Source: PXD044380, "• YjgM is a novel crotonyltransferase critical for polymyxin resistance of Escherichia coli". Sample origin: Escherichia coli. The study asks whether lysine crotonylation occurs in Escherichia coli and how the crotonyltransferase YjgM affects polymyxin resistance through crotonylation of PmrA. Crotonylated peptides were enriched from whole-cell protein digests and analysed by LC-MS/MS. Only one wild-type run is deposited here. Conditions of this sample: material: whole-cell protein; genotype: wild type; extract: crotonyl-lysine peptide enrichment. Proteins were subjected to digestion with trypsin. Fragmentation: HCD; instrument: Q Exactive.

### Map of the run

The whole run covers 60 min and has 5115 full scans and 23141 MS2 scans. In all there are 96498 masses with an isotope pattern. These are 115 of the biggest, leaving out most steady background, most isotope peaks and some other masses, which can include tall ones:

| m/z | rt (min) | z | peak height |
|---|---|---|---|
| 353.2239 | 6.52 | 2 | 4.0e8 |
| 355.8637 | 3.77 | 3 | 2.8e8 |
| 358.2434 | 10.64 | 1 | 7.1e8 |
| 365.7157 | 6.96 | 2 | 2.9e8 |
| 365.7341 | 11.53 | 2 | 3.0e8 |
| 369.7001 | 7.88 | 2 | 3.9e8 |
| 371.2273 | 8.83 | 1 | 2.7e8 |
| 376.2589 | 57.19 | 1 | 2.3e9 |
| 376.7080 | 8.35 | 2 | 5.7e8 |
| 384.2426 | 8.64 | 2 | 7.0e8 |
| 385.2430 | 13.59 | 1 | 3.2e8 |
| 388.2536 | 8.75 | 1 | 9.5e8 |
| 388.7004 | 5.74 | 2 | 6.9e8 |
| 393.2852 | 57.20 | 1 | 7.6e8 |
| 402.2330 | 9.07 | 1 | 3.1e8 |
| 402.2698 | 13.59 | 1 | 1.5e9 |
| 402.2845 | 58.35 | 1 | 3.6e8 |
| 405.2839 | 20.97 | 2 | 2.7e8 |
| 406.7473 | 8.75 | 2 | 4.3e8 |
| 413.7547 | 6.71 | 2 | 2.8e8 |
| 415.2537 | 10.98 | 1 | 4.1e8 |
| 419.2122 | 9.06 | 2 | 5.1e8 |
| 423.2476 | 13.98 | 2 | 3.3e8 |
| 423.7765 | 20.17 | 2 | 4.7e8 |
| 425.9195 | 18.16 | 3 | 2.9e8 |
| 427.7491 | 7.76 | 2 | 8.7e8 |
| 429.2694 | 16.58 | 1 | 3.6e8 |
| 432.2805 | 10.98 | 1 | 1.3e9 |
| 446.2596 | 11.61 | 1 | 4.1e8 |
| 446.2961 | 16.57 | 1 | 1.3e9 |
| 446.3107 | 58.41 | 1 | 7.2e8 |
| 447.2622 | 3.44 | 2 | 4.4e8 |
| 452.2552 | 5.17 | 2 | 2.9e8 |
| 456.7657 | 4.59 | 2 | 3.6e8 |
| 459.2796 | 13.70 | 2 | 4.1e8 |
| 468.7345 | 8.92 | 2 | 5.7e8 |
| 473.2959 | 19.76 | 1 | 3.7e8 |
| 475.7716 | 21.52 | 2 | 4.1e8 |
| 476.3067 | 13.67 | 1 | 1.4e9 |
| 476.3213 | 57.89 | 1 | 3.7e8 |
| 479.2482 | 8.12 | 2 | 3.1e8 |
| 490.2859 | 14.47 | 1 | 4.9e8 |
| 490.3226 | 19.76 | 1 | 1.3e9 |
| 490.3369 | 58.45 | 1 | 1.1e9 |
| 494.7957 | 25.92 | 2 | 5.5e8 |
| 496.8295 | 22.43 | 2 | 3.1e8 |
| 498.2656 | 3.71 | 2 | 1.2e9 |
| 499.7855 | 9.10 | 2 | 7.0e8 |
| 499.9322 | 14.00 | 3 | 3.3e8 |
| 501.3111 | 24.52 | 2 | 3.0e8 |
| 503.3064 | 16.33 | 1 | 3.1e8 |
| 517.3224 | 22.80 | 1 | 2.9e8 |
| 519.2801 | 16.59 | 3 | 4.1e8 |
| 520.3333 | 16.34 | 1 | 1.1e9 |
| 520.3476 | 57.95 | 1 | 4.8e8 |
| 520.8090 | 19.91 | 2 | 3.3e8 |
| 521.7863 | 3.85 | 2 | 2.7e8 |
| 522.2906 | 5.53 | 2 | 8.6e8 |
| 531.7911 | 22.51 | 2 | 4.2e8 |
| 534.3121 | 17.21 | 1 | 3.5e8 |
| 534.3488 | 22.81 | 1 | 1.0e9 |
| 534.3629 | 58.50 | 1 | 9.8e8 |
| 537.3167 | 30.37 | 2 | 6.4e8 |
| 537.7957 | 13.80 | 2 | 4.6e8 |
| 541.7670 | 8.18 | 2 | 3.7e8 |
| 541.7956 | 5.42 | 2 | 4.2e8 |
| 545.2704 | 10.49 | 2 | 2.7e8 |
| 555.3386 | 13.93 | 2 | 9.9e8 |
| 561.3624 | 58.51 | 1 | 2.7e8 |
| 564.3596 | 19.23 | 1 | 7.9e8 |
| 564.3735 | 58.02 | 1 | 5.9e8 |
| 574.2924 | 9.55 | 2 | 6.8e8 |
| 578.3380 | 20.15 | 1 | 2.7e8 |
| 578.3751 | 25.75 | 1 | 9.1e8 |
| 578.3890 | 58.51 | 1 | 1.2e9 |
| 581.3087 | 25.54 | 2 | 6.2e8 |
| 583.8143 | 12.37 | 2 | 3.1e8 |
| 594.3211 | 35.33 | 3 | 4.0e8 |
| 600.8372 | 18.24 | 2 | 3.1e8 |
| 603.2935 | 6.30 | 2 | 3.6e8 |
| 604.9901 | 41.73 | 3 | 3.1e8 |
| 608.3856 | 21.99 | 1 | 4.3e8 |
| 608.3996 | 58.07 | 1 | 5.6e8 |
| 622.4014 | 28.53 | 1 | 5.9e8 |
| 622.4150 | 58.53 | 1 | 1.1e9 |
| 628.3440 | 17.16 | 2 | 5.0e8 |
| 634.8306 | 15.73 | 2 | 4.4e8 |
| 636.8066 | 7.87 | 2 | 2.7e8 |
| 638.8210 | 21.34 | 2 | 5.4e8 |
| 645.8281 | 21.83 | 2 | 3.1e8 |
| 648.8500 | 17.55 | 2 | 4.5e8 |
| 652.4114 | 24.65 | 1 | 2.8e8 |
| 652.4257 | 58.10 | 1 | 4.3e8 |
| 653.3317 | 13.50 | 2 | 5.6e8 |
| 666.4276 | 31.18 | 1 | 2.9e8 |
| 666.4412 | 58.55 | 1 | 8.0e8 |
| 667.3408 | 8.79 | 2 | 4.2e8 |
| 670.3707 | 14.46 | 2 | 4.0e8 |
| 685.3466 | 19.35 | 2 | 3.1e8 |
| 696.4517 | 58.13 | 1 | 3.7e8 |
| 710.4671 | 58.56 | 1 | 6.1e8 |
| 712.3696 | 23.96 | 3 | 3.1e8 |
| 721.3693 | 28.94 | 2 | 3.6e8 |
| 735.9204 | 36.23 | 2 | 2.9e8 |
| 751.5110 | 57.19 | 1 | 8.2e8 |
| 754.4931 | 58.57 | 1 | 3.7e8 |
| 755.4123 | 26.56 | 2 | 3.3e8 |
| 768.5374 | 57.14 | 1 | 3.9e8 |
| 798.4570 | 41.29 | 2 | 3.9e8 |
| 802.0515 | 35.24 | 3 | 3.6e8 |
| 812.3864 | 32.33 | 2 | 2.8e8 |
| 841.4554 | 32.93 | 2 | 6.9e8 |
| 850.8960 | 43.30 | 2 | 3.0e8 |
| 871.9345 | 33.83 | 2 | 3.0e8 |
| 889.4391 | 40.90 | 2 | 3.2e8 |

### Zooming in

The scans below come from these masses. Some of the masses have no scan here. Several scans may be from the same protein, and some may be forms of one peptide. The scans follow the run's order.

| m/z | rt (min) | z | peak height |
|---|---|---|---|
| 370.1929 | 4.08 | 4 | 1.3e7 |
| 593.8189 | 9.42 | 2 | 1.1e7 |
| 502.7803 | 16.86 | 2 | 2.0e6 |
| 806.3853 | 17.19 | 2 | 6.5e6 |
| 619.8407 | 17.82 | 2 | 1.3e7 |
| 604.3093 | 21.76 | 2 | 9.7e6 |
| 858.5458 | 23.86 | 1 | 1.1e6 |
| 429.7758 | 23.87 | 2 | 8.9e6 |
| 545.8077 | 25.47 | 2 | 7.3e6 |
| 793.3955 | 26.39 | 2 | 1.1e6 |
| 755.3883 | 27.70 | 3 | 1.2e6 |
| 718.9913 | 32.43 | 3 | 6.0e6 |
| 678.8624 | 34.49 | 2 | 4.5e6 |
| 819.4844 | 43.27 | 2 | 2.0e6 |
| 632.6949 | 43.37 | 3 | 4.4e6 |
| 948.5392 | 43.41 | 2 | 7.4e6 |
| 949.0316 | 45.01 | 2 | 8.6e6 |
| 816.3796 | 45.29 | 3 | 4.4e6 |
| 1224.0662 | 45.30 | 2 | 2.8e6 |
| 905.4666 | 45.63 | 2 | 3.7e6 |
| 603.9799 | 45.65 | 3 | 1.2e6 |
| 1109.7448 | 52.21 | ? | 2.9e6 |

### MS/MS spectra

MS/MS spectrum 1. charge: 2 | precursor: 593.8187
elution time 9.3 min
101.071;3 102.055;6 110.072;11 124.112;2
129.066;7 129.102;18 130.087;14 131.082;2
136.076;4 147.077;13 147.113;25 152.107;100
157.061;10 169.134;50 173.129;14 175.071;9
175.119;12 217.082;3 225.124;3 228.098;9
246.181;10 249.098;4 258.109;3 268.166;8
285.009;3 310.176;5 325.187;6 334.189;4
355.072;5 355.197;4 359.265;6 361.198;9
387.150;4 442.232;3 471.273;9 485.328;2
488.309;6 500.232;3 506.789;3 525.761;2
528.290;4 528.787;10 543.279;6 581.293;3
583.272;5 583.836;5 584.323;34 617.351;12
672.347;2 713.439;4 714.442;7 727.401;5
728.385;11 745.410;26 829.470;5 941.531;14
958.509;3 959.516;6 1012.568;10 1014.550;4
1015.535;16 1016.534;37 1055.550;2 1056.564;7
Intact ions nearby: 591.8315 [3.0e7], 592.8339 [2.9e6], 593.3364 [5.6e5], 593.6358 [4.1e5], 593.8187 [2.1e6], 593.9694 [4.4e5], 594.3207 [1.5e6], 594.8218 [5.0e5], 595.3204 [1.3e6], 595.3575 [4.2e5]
Fragment matches:
147.11 y1
246.18 y2
359.27 y3
488.31 y4
617.35 y5
745.41 y6
941.53 y7
471.27 y7^2+
1012.57 y8
506.79 y8^2+
175.07 b2
442.23 b4
129.10 y1-H2O
130.09 y1-NH3
727.40 y6-H2O
728.39 y6-NH3
157.06 b2-H2O
228.10 b3-H2O
147.08 a2
355.20 int. SAK[Crotonyl]
387.15 int. QEE
500.23 int. QEEL
583.27 int. K[Crotonyl]QEE
101.07 imm. Q
102.06 imm. E
Plausible peptides:
#1 SSAK[Crotonyl]QEELVK, 0.99
From: Arginine repressor (argR, P0A6D1)

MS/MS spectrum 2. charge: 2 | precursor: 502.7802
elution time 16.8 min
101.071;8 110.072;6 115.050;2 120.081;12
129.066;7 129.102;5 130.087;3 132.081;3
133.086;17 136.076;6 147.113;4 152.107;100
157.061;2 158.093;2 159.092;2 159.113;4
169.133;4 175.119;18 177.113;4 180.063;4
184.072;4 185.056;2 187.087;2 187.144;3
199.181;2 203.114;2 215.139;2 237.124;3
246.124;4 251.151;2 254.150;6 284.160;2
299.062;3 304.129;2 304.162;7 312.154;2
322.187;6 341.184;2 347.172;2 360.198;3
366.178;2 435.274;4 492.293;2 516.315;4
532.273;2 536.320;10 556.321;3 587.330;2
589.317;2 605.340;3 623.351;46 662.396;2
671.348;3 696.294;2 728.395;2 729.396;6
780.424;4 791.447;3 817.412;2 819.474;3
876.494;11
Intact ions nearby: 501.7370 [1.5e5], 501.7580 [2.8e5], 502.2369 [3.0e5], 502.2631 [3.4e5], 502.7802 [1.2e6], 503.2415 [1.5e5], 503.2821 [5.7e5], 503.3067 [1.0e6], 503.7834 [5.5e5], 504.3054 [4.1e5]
Fragment matches:
175.12 y1
322.19 y2
435.27 y3
536.32 y4
623.35 y5
819.47 y6
876.49 y7
129.07 b2
605.34 y5-H2O
101.07 a2
158.09 a3
341.18 int. GK[Crotonyl]S
120.08 imm. F
Plausible peptides:
#1 GAGK[Crotonyl]STLFR, 0.90
From: Energy-dependent translational throttle protein EttA (ettA, P0A9W4)

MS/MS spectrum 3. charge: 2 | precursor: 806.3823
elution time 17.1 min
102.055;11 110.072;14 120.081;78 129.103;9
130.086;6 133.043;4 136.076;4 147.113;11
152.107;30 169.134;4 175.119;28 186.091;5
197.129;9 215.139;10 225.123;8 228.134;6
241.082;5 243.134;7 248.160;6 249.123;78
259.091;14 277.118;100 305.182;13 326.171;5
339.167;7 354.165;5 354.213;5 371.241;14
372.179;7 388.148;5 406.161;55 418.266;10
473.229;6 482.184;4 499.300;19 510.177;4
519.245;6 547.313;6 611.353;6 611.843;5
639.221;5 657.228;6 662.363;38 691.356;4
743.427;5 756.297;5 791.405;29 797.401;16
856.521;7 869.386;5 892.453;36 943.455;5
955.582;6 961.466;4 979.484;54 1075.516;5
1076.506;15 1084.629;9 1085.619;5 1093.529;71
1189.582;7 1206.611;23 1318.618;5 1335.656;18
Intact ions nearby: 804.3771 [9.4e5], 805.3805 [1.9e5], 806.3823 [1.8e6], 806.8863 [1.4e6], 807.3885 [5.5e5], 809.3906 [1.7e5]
Fragment matches:
175.12 y1
371.24 y2
499.30 y3
662.36 y4
791.41 y5
892.45 y6
979.48 y7
1093.53 y8
1206.61 y9
1335.66 y10
277.12 b2
406.16 b3
519.25 b4
354.21 y2-NH3
961.47 y7-H2O
1075.52 y8-H2O
1076.51 y8-NH3
1189.58 y9-NH3
1318.62 y10-NH3
388.15 b3-H2O
249.12 a2
215.14 int. EL-CO
225.12 int. EL-H2O
228.13 int. LN
241.08 int. EE-H2O
243.13 int. EL
259.09 int. EE
354.17 int. EEL-H2O
372.18 int. EEL
102.06 imm. E
120.08 imm. F
136.08 imm. Y
Plausible peptides:
#1 FEELNSTEYQK[Crotonyl]R, 0.90
From: Energy-dependent translational throttle protein EttA (ettA, P0A9W4)

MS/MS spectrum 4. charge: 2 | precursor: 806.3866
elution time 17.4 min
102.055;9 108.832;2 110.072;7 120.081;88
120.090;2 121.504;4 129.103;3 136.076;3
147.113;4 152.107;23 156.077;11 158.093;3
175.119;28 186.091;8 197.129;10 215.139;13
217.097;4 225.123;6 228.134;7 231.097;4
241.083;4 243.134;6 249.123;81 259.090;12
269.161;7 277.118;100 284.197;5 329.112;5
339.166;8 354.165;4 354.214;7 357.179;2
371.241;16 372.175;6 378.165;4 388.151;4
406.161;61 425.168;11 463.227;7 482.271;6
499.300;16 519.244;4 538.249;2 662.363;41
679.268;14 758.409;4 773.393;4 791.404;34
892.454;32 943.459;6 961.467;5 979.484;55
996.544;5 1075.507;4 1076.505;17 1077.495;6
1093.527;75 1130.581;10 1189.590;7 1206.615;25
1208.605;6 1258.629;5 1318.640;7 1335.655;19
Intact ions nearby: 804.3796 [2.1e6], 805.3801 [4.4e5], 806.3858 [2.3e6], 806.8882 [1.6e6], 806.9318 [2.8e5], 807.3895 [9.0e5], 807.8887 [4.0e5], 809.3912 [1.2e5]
Same precursor as scan 3 and at about the same time. Recurring here: scan 3's y3, y4, y5, y6, y7, y8, y9 and y10.
Fragment matches:
175.12 y1
371.24 y2
499.30 y3
662.36 y4
791.40 y5
892.45 y6
979.48 y7
1093.53 y8
1206.62 y9
1335.66 y10
277.12 b2
406.16 b3
519.24 b4
158.09 y1-NH3
354.21 y2-NH3
482.27 y3-NH3
773.39 y5-H2O
961.47 y7-H2O
1076.51 y8-NH3
1189.59 y9-NH3
1318.64 y10-NH3
388.15 b3-H2O
249.12 a2
378.17 a3
215.14 int. EL-CO
225.12 int. EL-H2O
228.13 int. LN
231.10 int. TE
241.08 int. EE-H2O
243.13 int. EL
259.09 int. EE
339.17 int. ELN-H2O
354.17 int. EEL-H2O
357.18 int. ELN
372.18 int. EEL
102.06 imm. E
120.08 imm. F
136.08 imm. Y
Plausible peptides:
#1 FEELNSTEYQK[Crotonyl]R, 0.99
From: Energy-dependent translational throttle protein EttA (ettA, P0A9W4)

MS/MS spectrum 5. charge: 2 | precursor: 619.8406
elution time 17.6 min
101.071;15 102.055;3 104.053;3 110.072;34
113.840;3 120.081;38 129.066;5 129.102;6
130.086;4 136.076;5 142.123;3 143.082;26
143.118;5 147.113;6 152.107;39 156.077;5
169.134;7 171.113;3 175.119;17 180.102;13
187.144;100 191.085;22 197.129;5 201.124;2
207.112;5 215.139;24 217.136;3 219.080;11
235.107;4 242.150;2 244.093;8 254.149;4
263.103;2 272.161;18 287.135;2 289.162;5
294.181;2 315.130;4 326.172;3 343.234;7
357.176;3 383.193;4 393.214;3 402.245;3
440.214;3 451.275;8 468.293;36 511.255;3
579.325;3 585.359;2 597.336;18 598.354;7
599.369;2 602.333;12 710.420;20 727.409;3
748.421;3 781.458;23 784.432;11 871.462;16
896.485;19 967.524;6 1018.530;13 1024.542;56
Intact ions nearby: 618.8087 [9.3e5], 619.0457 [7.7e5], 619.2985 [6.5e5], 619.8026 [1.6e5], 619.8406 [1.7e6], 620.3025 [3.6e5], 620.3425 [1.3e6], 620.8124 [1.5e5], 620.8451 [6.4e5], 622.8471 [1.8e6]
Fragment matches:
175.12 y1
468.29 y3
597.34 y4
710.42 y5
781.46 y6
896.49 y7
967.52 y8
1024.54 y9
215.14 b2
272.16 b3
579.33 y4-H2O
197.13 b2-H2O
254.15 b3-H2O
440.21 b5-H2O
511.26 b6-H2O
187.14 a2
101.07 int. GA-CO
129.07 int. GA
143.12 int. LG-CO
171.11 int. LG
242.15 int. LGA
244.09 int. GAD
294.18 int. PK[Crotonyl]
315.13 int. GADA
357.18 int. LGAD
102.06 imm. E
Plausible peptides:
#1 TLGADALEPK[Crotonyl]R, 0.99
From: Energy-dependent translational throttle protein EttA (ettA, P0A9W4)

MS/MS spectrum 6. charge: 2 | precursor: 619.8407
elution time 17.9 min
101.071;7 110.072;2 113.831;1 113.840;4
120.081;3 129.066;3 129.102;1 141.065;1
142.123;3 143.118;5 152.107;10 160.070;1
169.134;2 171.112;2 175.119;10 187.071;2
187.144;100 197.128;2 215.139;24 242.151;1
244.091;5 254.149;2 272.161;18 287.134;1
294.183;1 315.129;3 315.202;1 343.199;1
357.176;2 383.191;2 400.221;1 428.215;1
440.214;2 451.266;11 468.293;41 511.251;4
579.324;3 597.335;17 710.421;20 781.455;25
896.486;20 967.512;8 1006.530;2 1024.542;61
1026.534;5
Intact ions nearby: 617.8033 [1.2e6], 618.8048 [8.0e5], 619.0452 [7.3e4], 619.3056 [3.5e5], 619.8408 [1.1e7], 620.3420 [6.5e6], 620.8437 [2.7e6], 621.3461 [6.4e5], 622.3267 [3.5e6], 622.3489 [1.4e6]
The same precursor as scan 5 and at about the same time. The peaks in common include scan 5's y1, y3, y4, y5, y6, y7, y8 and y9.
Fragment matches:
175.12 y1
468.29 y3
597.34 y4
710.42 y5
781.46 y6
896.49 y7
967.51 y8
1024.54 y9
215.14 b2
272.16 b3
343.20 b4
451.27 y3-NH3
579.32 y4-H2O
1006.53 y9-H2O
197.13 b2-H2O
254.15 b3-H2O
440.21 b5-H2O
511.25 b6-H2O
187.14 a2
315.20 a4
101.07 int. GA-CO
129.07 int. GA
143.12 int. LG-CO
171.11 int. LG
187.07 int. AD
242.15 int. LGA
244.09 int. GAD
294.18 int. PK[Crotonyl]
315.13 int. GADA
357.18 int. LGAD
Plausible peptides:
#1 TLGADALEPK[Crotonyl]R, 0.99
From: Energy-dependent translational throttle protein EttA (ettA, P0A9W4)

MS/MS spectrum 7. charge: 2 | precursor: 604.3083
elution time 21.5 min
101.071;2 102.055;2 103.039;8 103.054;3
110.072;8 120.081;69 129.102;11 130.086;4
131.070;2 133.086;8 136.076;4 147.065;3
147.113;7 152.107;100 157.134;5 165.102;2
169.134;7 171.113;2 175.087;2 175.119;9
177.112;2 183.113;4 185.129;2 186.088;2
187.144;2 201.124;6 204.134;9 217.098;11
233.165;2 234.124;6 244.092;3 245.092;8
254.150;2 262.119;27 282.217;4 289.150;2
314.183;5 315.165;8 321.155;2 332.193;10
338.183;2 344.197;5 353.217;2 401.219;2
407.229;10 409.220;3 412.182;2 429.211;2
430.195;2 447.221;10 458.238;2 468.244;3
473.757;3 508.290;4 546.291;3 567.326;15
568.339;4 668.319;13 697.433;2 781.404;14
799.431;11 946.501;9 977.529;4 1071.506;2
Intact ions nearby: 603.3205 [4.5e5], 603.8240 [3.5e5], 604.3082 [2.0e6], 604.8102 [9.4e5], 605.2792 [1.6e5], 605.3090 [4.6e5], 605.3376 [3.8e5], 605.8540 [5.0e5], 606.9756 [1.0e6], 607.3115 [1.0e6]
Fragment matches:
147.11 y1
204.13 y2
332.19 y3
447.22 y4
546.29 y5
799.43 y7
946.50 y8
473.76 y8^2+
262.12 b2
129.10 y1-H2O
130.09 y1-NH3
314.18 y3-H2O
315.17 y3-NH3
429.21 y4-H2O
430.20 y4-NH3
245.09 b2-NH3
234.12 a2
353.22 int. K[Crotonyl]GV
401.22 int. FK[Crotonyl]G
458.24 int. NFK[Crotonyl]
468.24 int. K[Crotonyl]GVD
101.07 imm. Q
120.08 imm. F
Plausible peptides:
#1 FNFK[Crotonyl]GVDQGK, 0.99
From: Energy-dependent translational throttle protein EttA (ettA, P0A9W4)

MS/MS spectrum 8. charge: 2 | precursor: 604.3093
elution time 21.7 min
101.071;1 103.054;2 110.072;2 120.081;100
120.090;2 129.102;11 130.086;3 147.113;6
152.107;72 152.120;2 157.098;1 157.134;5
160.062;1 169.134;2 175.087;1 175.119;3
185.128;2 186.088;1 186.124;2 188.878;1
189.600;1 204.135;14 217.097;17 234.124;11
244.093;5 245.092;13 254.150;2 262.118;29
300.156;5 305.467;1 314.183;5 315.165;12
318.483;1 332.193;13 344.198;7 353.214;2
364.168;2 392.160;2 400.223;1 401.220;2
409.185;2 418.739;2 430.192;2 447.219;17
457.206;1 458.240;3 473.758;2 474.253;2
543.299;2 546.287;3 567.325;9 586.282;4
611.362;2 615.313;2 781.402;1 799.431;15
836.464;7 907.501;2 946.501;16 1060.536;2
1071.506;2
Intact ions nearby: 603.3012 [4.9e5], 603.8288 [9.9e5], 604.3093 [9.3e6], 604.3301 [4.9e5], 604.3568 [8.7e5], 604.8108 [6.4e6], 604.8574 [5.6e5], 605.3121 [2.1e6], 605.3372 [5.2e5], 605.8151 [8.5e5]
The same precursor as scan 7 and at about the same time. The peaks in common include scan 7's y1, y2, y3, y4, y5, y7, y8 and y8^2+.
Fragment matches:
147.11 y1
204.14 y2
332.19 y3
447.22 y4
546.29 y5
799.43 y7
400.22 y7^2+
946.50 y8
473.76 y8^2+
1060.54 y9
262.12 b2
409.19 b3
129.10 y1-H2O
130.09 y1-NH3
186.12 y2-H2O
314.18 y3-H2O
315.17 y3-NH3
430.19 y4-NH3
586.28 y6-NH3
245.09 b2-NH3
392.16 b3-NH3
234.12 a2
157.10 int. GV
186.09 int. QG
244.09 int. DQ
254.15 int. K[Crotonyl]G
344.20 int. FK[Crotonyl]
401.22 int. FK[Crotonyl]G
458.24 int. NFK[Crotonyl]
101.07 imm. Q
120.08 imm. F
Plausible peptides:
#1 FNFK[Crotonyl]GVDQGK, 0.99
From: Energy-dependent translational throttle protein EttA (ettA, P0A9W4)

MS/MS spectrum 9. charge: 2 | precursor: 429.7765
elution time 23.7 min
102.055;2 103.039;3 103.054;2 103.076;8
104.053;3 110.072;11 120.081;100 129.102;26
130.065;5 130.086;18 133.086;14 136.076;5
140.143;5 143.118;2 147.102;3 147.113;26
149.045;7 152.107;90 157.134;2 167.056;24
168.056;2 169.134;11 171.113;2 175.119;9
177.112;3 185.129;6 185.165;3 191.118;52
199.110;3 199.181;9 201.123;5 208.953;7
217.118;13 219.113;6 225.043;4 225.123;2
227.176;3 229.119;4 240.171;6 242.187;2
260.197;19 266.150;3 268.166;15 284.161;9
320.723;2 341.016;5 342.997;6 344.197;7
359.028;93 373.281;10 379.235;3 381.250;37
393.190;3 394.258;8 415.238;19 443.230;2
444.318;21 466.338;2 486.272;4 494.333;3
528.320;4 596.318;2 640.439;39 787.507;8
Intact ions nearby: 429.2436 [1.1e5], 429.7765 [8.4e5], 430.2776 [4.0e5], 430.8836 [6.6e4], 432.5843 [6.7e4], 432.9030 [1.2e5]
Fragment matches:
147.11 y1
260.20 y2
373.28 y3
444.32 y4
640.44 y5
320.72 y5^2+
787.51 y6
394.26 y6^2+
219.11 b2
415.24 b3
486.27 b4
129.10 y1-H2O
130.09 y1-NH3
242.19 y2-H2O
191.12 a2
381.25 int. K[Crotonyl]AL
494.33 int. K[Crotonyl]ALL
528.32 int. FK[Crotonyl]AL
120.08 imm. F
Plausible peptides:
#1 AFK[Crotonyl]ALLK, 0.99
From: Arginine repressor (argR, P0A6D1)

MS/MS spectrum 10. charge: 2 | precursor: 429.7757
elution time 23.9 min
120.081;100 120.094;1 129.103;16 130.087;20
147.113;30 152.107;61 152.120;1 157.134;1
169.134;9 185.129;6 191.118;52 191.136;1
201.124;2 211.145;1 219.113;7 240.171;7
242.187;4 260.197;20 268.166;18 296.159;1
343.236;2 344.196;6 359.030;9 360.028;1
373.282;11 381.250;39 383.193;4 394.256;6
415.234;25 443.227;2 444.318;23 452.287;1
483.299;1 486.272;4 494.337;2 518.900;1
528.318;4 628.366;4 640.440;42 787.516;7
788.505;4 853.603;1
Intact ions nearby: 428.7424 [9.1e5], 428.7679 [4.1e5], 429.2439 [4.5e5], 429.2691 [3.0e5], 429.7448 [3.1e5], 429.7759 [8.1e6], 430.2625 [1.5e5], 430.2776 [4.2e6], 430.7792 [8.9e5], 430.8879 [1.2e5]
The same precursor as scan 9 and at about the same time. The peaks in common include that scan's b3, b4, y1, y2, y3, y4, y5 and y6^2+.
Fragment matches:
147.11 y1
260.20 y2
373.28 y3
444.32 y4
640.44 y5
394.26 y6^2+
219.11 b2
415.23 b3
486.27 b4
129.10 y1-H2O
130.09 y1-NH3
242.19 y2-H2O
191.12 a2
157.13 int. AL-CO
185.13 int. AL
240.17 int. K[Crotonyl]A-CO
268.17 int. K[Crotonyl]A
344.20 int. FK[Crotonyl]
381.25 int. K[Crotonyl]AL
494.34 int. K[Crotonyl]ALL
528.32 int. FK[Crotonyl]AL
120.08 imm. F
Plausible peptides:
#1 AFK[Crotonyl]ALLK, 0.99
From: Arginine repressor (argR, P0A6D1)

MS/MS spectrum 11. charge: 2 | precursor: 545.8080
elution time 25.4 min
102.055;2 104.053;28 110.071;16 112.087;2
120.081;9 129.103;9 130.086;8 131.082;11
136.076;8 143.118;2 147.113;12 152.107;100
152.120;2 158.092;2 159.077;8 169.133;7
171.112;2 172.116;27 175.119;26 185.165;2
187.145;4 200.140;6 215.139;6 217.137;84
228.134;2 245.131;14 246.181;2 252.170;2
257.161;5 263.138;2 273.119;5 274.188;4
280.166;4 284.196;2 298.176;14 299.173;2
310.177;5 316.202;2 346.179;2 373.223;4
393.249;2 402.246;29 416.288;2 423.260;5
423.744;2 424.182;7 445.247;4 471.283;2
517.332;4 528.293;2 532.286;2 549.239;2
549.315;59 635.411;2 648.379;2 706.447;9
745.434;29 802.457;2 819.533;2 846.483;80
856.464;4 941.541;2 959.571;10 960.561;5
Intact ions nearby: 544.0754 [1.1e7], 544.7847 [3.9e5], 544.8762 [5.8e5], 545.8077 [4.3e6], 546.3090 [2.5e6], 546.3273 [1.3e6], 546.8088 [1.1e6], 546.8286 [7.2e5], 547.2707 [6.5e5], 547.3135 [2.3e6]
Fragment matches:
175.12 y1
274.19 y2
402.25 y4
549.32 y5
745.43 y6
373.22 y6^2+
846.48 y7
423.74 y7^2+
959.57 y8
245.13 b2
346.18 b3
158.09 y1-NH3
257.16 y2-NH3
532.29 y5-NH3
471.28 y8-H2O^2+
263.14 b4-NH3^2+
217.14 a2
143.12 int. AV-CO
171.11 int. AV
187.15 int. LT-CO
215.14 int. LT
228.13 int. GAV
280.17 int. TK[Crotonyl]-H2O
298.18 int. TK[Crotonyl]
445.25 int. TK[Crotonyl]F
104.05 imm. M
112.09 imm. R-NH3
120.08 imm. F
Plausible peptides:
#1 MLTK[Crotonyl]FGAVR, 0.99
From: Arginine repressor (argR, P0A6D1)
Apparently also in the isolation window: SANIALVLYK/2 at m/z 546.33, with y1 147.11, b2 159.08, b3 273.12, y2 310.18, y3 423.26, y5 635.41, y6 706.45, y7 819.53

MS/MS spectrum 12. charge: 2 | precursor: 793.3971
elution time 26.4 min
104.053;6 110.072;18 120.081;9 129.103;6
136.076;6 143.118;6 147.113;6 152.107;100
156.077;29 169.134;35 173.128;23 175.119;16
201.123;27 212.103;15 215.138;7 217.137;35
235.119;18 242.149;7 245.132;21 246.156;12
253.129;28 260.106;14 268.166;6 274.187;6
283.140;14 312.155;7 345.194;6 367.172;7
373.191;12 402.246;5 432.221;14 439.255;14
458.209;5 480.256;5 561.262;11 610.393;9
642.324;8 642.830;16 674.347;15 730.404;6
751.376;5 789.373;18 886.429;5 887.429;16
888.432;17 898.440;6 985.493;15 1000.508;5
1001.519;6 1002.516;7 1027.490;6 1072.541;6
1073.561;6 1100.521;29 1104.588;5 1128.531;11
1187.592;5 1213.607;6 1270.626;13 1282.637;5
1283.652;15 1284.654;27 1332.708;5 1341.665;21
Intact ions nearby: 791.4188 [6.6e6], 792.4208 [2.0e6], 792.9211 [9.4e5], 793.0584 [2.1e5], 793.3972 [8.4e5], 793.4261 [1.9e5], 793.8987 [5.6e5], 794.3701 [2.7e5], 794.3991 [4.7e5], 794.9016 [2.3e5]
Fragment matches:
175.12 y1
246.16 y2
432.22 y4
561.26 y5
674.35 y6
789.37 y7
985.49 y8
1100.52 y9
1213.61 y10
1270.63 y11
1341.67 y12
245.13 b2
373.19 b4
217.14 a2
345.19 a4
242.15 int. AGI
260.11 int. MAG
104.05 imm. M
Plausible peptides:
#1 IMAGIDK[Crotonyl]DIEGEAR, 0.90
From: Energy-dependent translational throttle protein EttA (ettA, P0A9W4)

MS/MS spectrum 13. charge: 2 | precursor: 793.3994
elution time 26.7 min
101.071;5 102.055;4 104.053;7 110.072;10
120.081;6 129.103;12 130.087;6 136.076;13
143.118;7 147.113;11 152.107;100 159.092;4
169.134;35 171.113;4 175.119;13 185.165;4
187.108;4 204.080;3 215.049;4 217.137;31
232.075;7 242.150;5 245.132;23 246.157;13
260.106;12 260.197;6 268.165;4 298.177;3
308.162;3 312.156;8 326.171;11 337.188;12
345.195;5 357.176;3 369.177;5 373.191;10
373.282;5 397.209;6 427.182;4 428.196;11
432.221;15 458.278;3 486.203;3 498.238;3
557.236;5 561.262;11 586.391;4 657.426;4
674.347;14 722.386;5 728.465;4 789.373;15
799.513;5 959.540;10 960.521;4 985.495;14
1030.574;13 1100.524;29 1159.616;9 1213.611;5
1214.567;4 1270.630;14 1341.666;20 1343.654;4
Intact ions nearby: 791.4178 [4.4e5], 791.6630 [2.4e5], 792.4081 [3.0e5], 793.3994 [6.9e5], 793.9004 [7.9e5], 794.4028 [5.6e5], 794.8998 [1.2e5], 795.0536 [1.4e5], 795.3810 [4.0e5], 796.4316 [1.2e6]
Same precursor as scan 12 and at about the same time. The peaks in common include scan 12's y5, y6, y7, y8, y9, y10, y11 and y12.
Fragment matches:
175.12 y1
246.16 y2
432.22 y4
561.26 y5
674.35 y6
789.37 y7
985.50 y8
1100.52 y9
1213.61 y10
1270.63 y11
1341.67 y12
245.13 b2
373.19 b4
217.14 a2
345.20 a4
242.15 int. AGI
260.11 int. MAG
357.18 int. AGID
427.18 int. DK[Crotonyl]D
102.06 imm. E
104.05 imm. M
Plausible peptides:
#1 IMAGIDK[Crotonyl]DIEGEAR, 0.90
From: Energy-dependent translational throttle protein EttA (ettA, P0A9W4)

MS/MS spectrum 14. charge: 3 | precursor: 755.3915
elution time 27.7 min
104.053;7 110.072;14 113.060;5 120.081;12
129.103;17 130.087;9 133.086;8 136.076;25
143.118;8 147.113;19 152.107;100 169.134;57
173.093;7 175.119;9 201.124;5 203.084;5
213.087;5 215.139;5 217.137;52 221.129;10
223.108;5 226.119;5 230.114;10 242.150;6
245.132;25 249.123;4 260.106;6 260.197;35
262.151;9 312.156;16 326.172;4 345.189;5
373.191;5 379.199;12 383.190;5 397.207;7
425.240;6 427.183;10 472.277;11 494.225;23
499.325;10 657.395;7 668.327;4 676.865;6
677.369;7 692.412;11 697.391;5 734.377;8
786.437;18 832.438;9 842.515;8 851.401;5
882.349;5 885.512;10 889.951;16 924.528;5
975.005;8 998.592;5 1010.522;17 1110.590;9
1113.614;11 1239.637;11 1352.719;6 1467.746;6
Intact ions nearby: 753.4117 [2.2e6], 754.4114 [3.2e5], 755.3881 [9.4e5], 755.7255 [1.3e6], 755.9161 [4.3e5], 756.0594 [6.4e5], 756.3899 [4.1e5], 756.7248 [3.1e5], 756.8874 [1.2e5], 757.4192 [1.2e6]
Against scan 13, this peptide measures about 678.37 Da heavier. Shared peaks include that scan's b2 and b4. Shifted by that mass: that scan's y2 to 924.53 (y8 here), y4 to 1110.59 (y10 here), y5 to 1239.64 (y11 here), y6 to 1352.72 (y12 here), y7 to 1467.75 (y13 here).
Fragment matches:
147.11 y1
260.20 y2
472.28 y4
697.39 y6
924.53 y8
1110.59 y10
1239.64 y11
1352.72 y12
676.87 y12^2+
1467.75 y13
734.38 y13^2+
832.44 y14^2+
889.95 y15^2+
975.01 y17^2+
1010.52 y18^2+
245.13 b2
373.19 b4
129.10 y1-H2O
130.09 y1-NH3
217.14 a2
242.15 int. AGI
260.11 int. MAG
326.17 int. PDI
425.24 int. IDK[Crotonyl]
427.18 int. DK[Crotonyl]D
104.05 imm. M
677.37 y12^2+ 13C
Plausible peptides:
#1 IMAGIDK[Crotonyl]DIEGEARPQPDIK, 0.99
From: Energy-dependent translational throttle protein EttA (ettA, P0A9W4)

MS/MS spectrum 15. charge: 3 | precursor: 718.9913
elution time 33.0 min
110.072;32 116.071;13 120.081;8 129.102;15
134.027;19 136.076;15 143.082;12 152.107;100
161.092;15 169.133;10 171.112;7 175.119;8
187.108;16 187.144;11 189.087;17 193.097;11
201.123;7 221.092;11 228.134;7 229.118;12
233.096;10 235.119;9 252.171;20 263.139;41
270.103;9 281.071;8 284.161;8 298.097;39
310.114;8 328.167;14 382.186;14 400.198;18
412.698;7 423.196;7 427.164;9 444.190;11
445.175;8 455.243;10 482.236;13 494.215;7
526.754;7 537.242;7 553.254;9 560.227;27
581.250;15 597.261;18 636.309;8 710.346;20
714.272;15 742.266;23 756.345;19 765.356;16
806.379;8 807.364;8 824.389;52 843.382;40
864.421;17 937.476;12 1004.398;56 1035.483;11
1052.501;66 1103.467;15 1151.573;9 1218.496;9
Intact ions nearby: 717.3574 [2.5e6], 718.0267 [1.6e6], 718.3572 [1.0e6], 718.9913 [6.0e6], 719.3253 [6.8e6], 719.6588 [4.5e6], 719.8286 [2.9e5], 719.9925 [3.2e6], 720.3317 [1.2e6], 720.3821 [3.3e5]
Fragment matches: none made
Plausible peptides: no confident match

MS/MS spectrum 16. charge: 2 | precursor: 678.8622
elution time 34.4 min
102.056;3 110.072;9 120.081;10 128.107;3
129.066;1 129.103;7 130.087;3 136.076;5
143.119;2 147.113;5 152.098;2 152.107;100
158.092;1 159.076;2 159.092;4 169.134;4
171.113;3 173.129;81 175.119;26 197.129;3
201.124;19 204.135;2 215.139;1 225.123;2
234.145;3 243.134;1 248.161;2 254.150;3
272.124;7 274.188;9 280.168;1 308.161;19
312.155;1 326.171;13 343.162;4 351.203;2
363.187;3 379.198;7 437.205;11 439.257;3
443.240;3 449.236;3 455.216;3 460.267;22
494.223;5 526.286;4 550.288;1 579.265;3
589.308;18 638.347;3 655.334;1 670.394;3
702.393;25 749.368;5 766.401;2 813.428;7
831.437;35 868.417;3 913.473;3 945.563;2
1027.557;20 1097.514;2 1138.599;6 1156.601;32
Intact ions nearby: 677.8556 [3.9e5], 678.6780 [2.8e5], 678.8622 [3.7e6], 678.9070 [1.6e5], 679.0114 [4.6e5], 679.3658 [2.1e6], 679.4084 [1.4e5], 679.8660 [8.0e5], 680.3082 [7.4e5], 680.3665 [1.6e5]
Fragment matches:
175.12 y1
274.19 y2
460.27 y3
589.31 y4
702.39 y5
831.44 y6
1027.56 y7
1156.60 y8
201.12 b2
526.29 b4
655.33 b5
449.24 b7^2+
158.09 y1-NH3
443.24 y3-NH3
813.43 y6-H2O
1138.60 y8-H2O
312.16 b3-H2O
173.13 a2
215.14 int. IE-CO
225.12 int. IE-H2O
243.13 int. IE
308.16 int. EK[Crotonyl]-H2O
326.17 int. EK[Crotonyl]
437.21 int. EK[Crotonyl]E-H2O
439.26 int. IEK[Crotonyl]
455.22 int. EK[Crotonyl]E
102.06 imm. E
159.09 imm. W
Plausible peptides:
#1 SIEK[Crotonyl]ELEWVR, 0.99
From: Energy-dependent translational throttle protein EttA (ettA, P0A9W4)

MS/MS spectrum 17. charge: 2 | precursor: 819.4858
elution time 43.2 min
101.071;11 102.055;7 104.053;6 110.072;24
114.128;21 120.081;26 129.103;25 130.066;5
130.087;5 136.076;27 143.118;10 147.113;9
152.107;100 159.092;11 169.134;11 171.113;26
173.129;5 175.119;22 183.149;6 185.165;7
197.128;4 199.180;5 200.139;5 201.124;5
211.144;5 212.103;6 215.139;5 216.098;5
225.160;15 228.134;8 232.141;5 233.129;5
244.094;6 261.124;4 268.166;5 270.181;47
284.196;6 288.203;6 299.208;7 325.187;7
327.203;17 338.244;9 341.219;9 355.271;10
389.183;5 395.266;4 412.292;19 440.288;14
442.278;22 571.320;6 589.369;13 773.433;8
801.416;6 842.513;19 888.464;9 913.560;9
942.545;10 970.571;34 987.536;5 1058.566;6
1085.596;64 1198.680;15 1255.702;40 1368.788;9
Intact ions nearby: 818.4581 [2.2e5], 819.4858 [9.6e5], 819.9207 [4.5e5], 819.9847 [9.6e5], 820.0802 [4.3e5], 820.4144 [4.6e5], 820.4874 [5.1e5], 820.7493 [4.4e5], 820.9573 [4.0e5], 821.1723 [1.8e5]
Fragment matches:
175.12 y1
288.20 y2
589.37 y5
842.51 y7
970.57 y9
1085.60 y10
1198.68 y11
1255.70 y12
1368.79 y13
171.11 b2
270.18 b3
440.29 b5
143.12 a2
412.29 a5
244.09 int. N[Deamidated]GA
284.20 int. LGL
325.19 int. AGK[Crotonyl]
327.20 int. GVLG
Plausible peptides:
#1 IGVLGLN[Deamidated]GAGK[Crotonyl]STLLR, 0.90
From: Energy-dependent translational throttle protein EttA (ettA, P0A9W4)

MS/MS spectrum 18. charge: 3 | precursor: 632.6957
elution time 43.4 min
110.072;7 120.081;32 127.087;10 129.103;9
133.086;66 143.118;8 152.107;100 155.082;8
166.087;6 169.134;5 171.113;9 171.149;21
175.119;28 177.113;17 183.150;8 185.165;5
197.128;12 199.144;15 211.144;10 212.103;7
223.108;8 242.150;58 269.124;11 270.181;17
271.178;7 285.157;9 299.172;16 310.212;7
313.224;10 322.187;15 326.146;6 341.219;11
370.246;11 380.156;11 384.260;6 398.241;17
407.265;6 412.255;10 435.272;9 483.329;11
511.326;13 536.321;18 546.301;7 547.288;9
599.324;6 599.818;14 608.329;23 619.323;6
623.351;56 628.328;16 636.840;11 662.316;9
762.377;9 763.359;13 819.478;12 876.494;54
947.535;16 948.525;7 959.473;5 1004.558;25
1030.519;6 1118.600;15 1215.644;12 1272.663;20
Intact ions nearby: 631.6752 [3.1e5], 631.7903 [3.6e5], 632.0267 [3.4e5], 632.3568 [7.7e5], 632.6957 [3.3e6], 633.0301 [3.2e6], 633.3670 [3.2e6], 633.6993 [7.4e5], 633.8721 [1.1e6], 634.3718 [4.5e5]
Relative to scan 2, this peptide measures about 891.52 Da heavier. The peaks in common include that scan's y1, y2, y3, y4, y5, y6 and y7.
Fragment matches:
175.12 y1
322.19 y2
435.27 y3
536.32 y4
623.35 y5
819.48 y6
876.49 y7
947.54 y8
1004.56 y9
1118.60 y10
1215.64 y11
608.33 y11^2+
1272.66 y12
636.84 y12^2+
242.15 b3
341.22 b4
398.24 b5
511.33 b6
599.32 y11-H2O^2+
599.82 y11-NH3^2+
628.33 y12-NH3^2+
313.22 a4
370.25 a5
483.33 a6
127.09 int. GP-CO
143.12 int. GI-CO
155.08 int. GP
171.11 int. GI
212.10 int. PN
269.12 int. GPN
270.18 int. IVG
326.15 int. GPNG
120.08 imm. F
Plausible peptides:
#1 GAIVGIIGPNGAGK[Crotonyl]STLFR, 0.99
From: Energy-dependent translational throttle protein EttA (ettA, P0A9W4)

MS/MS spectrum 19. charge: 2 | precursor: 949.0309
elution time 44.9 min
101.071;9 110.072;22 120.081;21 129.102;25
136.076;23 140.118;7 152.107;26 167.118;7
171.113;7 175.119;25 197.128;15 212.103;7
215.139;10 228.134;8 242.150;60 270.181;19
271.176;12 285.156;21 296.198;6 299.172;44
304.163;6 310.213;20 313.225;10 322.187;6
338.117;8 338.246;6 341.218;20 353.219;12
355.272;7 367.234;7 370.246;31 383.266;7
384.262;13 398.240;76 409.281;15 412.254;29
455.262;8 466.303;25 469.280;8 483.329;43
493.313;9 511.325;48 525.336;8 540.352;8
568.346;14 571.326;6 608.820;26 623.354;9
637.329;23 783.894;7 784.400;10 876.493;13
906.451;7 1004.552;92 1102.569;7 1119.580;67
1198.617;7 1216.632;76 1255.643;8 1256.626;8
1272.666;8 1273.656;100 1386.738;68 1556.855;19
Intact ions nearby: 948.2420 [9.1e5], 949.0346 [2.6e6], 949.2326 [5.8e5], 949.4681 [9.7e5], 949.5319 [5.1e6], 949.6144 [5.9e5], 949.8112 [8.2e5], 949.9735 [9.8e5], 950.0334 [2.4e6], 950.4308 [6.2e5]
Compared with scan 18, the neutral mass is about 0.98 Da heavier. Shared peaks include that scan's b4, b5, b6, y1, y2, y5, y7 and y9. Shifted by that mass, divided by the ion's charge: that scan's y10 to 1119.58, y11 to 1216.63, y11^2+ to 608.82, y12 to 1273.66, y12^2+ to 637.33.
Fragment matches:
175.12 y1
322.19 y2
623.35 y5
876.49 y7
1004.55 y9
1119.58 y10
1216.63 y11
608.82 y11^2+
1273.66 y12
637.33 y12^2+
1386.74 y13
1556.86 y15
242.15 b3
341.22 b4
398.24 b5
511.33 b6
1198.62 y11-H2O
1255.64 y12-H2O
1256.63 y12-NH3
493.31 b6-H2O
101.07 a2
313.23 a4
370.25 a5
483.33 a6
171.11 int. GI
197.13 int. TL-H2O
215.14 int. TL
270.18 int. IVG
383.27 int. IVGI
120.08 imm. F
Plausible peptides:
#1 GAIVGIIGPN[Deamidated]GAGK[Crotonyl]STLFR, 0.90
From: Energy-dependent translational throttle protein EttA (ettA, P0A9W4)

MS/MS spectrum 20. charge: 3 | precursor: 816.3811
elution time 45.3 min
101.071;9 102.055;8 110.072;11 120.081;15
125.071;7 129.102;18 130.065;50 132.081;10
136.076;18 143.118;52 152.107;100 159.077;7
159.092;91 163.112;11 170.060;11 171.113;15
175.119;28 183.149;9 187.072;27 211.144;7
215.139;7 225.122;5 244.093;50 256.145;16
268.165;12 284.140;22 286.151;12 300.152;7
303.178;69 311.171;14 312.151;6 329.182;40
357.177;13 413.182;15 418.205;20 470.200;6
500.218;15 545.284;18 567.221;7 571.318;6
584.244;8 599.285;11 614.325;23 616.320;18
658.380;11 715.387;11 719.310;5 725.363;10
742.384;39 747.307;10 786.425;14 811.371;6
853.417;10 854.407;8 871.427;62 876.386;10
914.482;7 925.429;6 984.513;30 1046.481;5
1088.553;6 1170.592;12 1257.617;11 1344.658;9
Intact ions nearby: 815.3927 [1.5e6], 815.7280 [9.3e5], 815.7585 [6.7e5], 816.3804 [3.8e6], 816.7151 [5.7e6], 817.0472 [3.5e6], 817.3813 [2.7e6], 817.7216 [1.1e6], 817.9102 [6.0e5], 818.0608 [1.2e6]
Fragment matches:
175.12 y1
303.18 y2
418.21 y3
614.33 y4
742.38 y5
871.43 y6
984.51 y7
1170.59 y8
1257.62 y9
1344.66 y10
187.07 b2
244.09 b3
357.18 b4
286.15 y2-NH3
725.36 y5-NH3
853.42 y6-H2O
854.41 y6-NH3
159.08 a2
329.18 a4
143.12 int. GI-CO
171.11 int. GI
183.15 int. IP-CO
211.14 int. IP
256.15 int. PW-CO
268.17 int. GIP
284.14 int. PW
413.18 int. PWE
470.20 int. PWEG
584.24 int. PWEGN
747.31 int. PWEGNY
101.07 imm. Q
102.06 imm. E
136.08 imm. Y
159.09 imm. W
Plausible peptides:
#1 GEGIPWEGNYSSWLEQK[Crotonyl]DQR, 0.99
From: Energy-dependent translational throttle protein EttA (ettA, P0A9W4)

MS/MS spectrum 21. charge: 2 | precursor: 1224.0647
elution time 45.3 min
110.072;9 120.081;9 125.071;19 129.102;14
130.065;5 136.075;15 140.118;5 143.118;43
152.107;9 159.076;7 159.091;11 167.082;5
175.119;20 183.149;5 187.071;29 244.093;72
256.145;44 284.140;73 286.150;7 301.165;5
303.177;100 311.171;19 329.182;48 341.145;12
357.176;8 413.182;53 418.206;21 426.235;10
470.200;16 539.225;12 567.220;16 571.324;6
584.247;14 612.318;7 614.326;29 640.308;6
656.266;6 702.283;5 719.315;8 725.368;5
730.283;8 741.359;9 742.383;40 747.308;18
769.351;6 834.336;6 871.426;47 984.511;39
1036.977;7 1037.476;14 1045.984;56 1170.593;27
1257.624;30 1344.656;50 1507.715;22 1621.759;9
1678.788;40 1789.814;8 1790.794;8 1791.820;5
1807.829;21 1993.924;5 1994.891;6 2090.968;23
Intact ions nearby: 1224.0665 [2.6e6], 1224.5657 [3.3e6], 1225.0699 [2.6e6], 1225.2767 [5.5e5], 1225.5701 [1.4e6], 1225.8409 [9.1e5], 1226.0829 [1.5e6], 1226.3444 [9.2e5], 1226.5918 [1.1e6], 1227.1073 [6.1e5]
The same neutral mass as scan 20, at another charge and at about the same time. Recurring here: that scan's y3, y4, y5, y6, y7, y8, y9 and y10.
Fragment matches:
175.12 y1
303.18 y2
418.21 y3
614.33 y4
742.38 y5
871.43 y6
984.51 y7
1170.59 y8
1257.62 y9
1344.66 y10
1507.72 y11
1621.76 y12
1678.79 y13
1807.83 y14
2090.97 y16
1045.98 y16^2+
187.07 b2
244.09 b3
357.18 b4
640.31 b6
769.35 b7
286.15 y2-NH3
1789.81 y14-H2O
1790.79 y14-NH3
1036.98 y16-H2O^2+
1037.48 y16-NH3^2+
159.08 a2
329.18 a4
612.32 a6
741.36 a7
256.15 int. PW-CO
284.14 int. PW
413.18 int. PWE
470.20 int. PWEG
584.25 int. PWEGN
747.31 int. PWEGNY
136.08 imm. Y
159.09 imm. W
Plausible peptides:
#1 GEGIPWEGNYSSWLEQK[Crotonyl]DQR, 0.99
From: Energy-dependent translational throttle protein EttA (ettA, P0A9W4)

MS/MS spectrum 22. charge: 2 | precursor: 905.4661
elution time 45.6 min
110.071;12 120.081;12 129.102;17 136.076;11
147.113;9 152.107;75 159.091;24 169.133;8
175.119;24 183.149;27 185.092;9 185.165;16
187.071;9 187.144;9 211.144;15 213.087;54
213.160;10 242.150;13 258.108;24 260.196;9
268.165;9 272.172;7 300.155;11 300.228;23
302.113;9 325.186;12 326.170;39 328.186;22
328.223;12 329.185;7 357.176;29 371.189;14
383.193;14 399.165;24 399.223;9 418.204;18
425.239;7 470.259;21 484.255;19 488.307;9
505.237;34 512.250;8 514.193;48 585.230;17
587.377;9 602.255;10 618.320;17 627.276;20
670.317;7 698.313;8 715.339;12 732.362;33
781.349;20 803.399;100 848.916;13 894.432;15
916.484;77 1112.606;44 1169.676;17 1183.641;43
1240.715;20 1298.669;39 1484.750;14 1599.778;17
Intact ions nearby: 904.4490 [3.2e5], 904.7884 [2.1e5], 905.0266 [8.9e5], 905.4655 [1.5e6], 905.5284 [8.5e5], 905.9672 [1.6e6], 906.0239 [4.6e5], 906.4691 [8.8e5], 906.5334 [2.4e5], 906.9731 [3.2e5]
Fragment matches:
175.12 y1
418.20 y4
505.24 y5
618.32 y6
732.36 y7
803.40 y8
916.48 y9
1112.61 y10
1183.64 y11
1298.67 y12
1484.75 y13
1599.78 y14
848.92 y15^2+
211.14 b2
326.17 b3
512.25 b4
627.28 b5
698.31 b6
894.43 b7
715.34 y7-NH3
183.15 a2
484.26 a4
670.32 a6
185.09 int. PD-CO
187.07 int. DA
213.09 int. PD
268.17 int. AK[Crotonyl]
302.11 int. DW
383.19 int. DAK[Crotonyl]
399.17 int. PDW
514.19 int. PDWD
585.23 int. PDWDA
781.35 int. PDWDAK[Crotonyl]
159.09 imm. W
Plausible peptides:
#1 LPDWDAK[Crotonyl]IANLSGGER, 0.90
From: Energy-dependent translational throttle protein EttA (ettA, P0A9W4)

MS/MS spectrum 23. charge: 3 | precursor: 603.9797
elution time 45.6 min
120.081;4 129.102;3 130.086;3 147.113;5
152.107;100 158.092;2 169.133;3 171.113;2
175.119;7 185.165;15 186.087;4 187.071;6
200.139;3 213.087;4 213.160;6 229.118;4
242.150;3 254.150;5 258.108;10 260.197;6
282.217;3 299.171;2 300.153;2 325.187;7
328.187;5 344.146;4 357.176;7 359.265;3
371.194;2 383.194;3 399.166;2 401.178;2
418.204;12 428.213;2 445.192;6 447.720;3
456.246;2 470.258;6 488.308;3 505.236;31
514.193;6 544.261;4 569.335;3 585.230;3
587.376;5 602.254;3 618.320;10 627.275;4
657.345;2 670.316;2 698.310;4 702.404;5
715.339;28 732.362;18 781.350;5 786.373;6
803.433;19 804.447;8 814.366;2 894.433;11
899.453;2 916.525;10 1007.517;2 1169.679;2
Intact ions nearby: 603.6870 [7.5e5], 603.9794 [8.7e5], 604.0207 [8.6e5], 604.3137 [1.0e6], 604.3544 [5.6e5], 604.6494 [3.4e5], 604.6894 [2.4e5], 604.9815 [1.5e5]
Same neutral mass as scan 22, in a different charge state and at about the same time. Shared peaks include that scan's b5, b6, b7, y1, y4, y5, y6 and y7.
Fragment matches:
175.12 y1
418.20 y4
505.24 y5
618.32 y6
732.36 y7
627.28 b5
698.31 b6
894.43 b7
447.72 b7^2+
1007.52 b8
158.09 y1-NH3
401.18 y4-NH3
715.34 y7-NH3
786.37 y8-NH3
899.45 y9-NH3
670.32 a6
299.17 int. IAN
383.19 int. DAK[Crotonyl]
399.17 int. PDW
514.19 int. PDWD
585.23 int. PDWDA
781.35 int. PDWDAK[Crotonyl]
Plausible peptides:
#1 LPDWDAK[Crotonyl]IANLSGGER, 0.90
From: Energy-dependent translational throttle protein EttA (ettA, P0A9W4)

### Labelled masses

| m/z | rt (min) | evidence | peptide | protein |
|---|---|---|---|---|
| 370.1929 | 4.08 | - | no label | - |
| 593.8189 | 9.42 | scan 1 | SSAK[Crotonyl]QEELVK | argR |
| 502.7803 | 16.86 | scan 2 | GAGK[Crotonyl]STLFR | ettA |
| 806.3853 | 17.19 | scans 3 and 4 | FEELNSTEYQK[Crotonyl]R | ettA |
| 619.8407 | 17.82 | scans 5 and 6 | TLGADALEPK[Crotonyl]R | ettA |
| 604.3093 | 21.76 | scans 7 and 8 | FNFK[Crotonyl]GVDQGK | ettA |
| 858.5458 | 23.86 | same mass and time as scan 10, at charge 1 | AFK[Crotonyl]ALLK | argR |
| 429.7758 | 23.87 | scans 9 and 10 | AFK[Crotonyl]ALLK | argR |
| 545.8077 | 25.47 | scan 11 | MLTK[Crotonyl]FGAVR | argR |
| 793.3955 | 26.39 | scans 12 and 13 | IMAGIDK[Crotonyl]DIEGEAR | ettA |
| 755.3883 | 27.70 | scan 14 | IMAGIDK[Crotonyl]DIEGEARPQPDIK | ettA |
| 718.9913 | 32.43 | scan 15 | no label | - |
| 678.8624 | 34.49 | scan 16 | SIEK[Crotonyl]ELEWVR | ettA |
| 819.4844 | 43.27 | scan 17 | IGVLGLN[Deamidated]GAGK[Crotonyl]STLLR | ettA |
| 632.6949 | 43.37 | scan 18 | GAIVGIIGPNGAGK[Crotonyl]STLFR | ettA |
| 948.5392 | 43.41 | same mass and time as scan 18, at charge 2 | GAIVGIIGPNGAGK[Crotonyl]STLFR | ettA |
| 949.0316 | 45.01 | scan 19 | GAIVGIIGPN[Deamidated]GAGK[Crotonyl]STLFR | ettA |
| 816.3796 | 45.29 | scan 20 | GEGIPWEGNYSSWLEQK[Crotonyl]DQR | ettA |
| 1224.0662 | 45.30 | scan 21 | GEGIPWEGNYSSWLEQK[Crotonyl]DQR | ettA |
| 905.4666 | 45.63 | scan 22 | LPDWDAK[Crotonyl]IANLSGGER | ettA |
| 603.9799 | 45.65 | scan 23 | LPDWDAK[Crotonyl]IANLSGGER | ettA |
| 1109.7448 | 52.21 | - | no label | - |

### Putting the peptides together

- Scans 1, 9, 10 and 11: 3 peptides of Arginine repressor (argR, P0A6D1). These scans cover residues 3-19 and 49-57 of its 156 residues.
- Scans 2, 3, 4, 5, 6, 7, 8, 12, 13, 14, 16, 17, 18, 19, 20, 21, 22 and 23: 11 peptides of Energy-dependent translational throttle protein EttA (ettA, P0A9W4). These scans cover residues 35-70, 153-168, 235-254, 268-277, 294-305, 349-367, 431-440 and 537-547 of its 555 residues.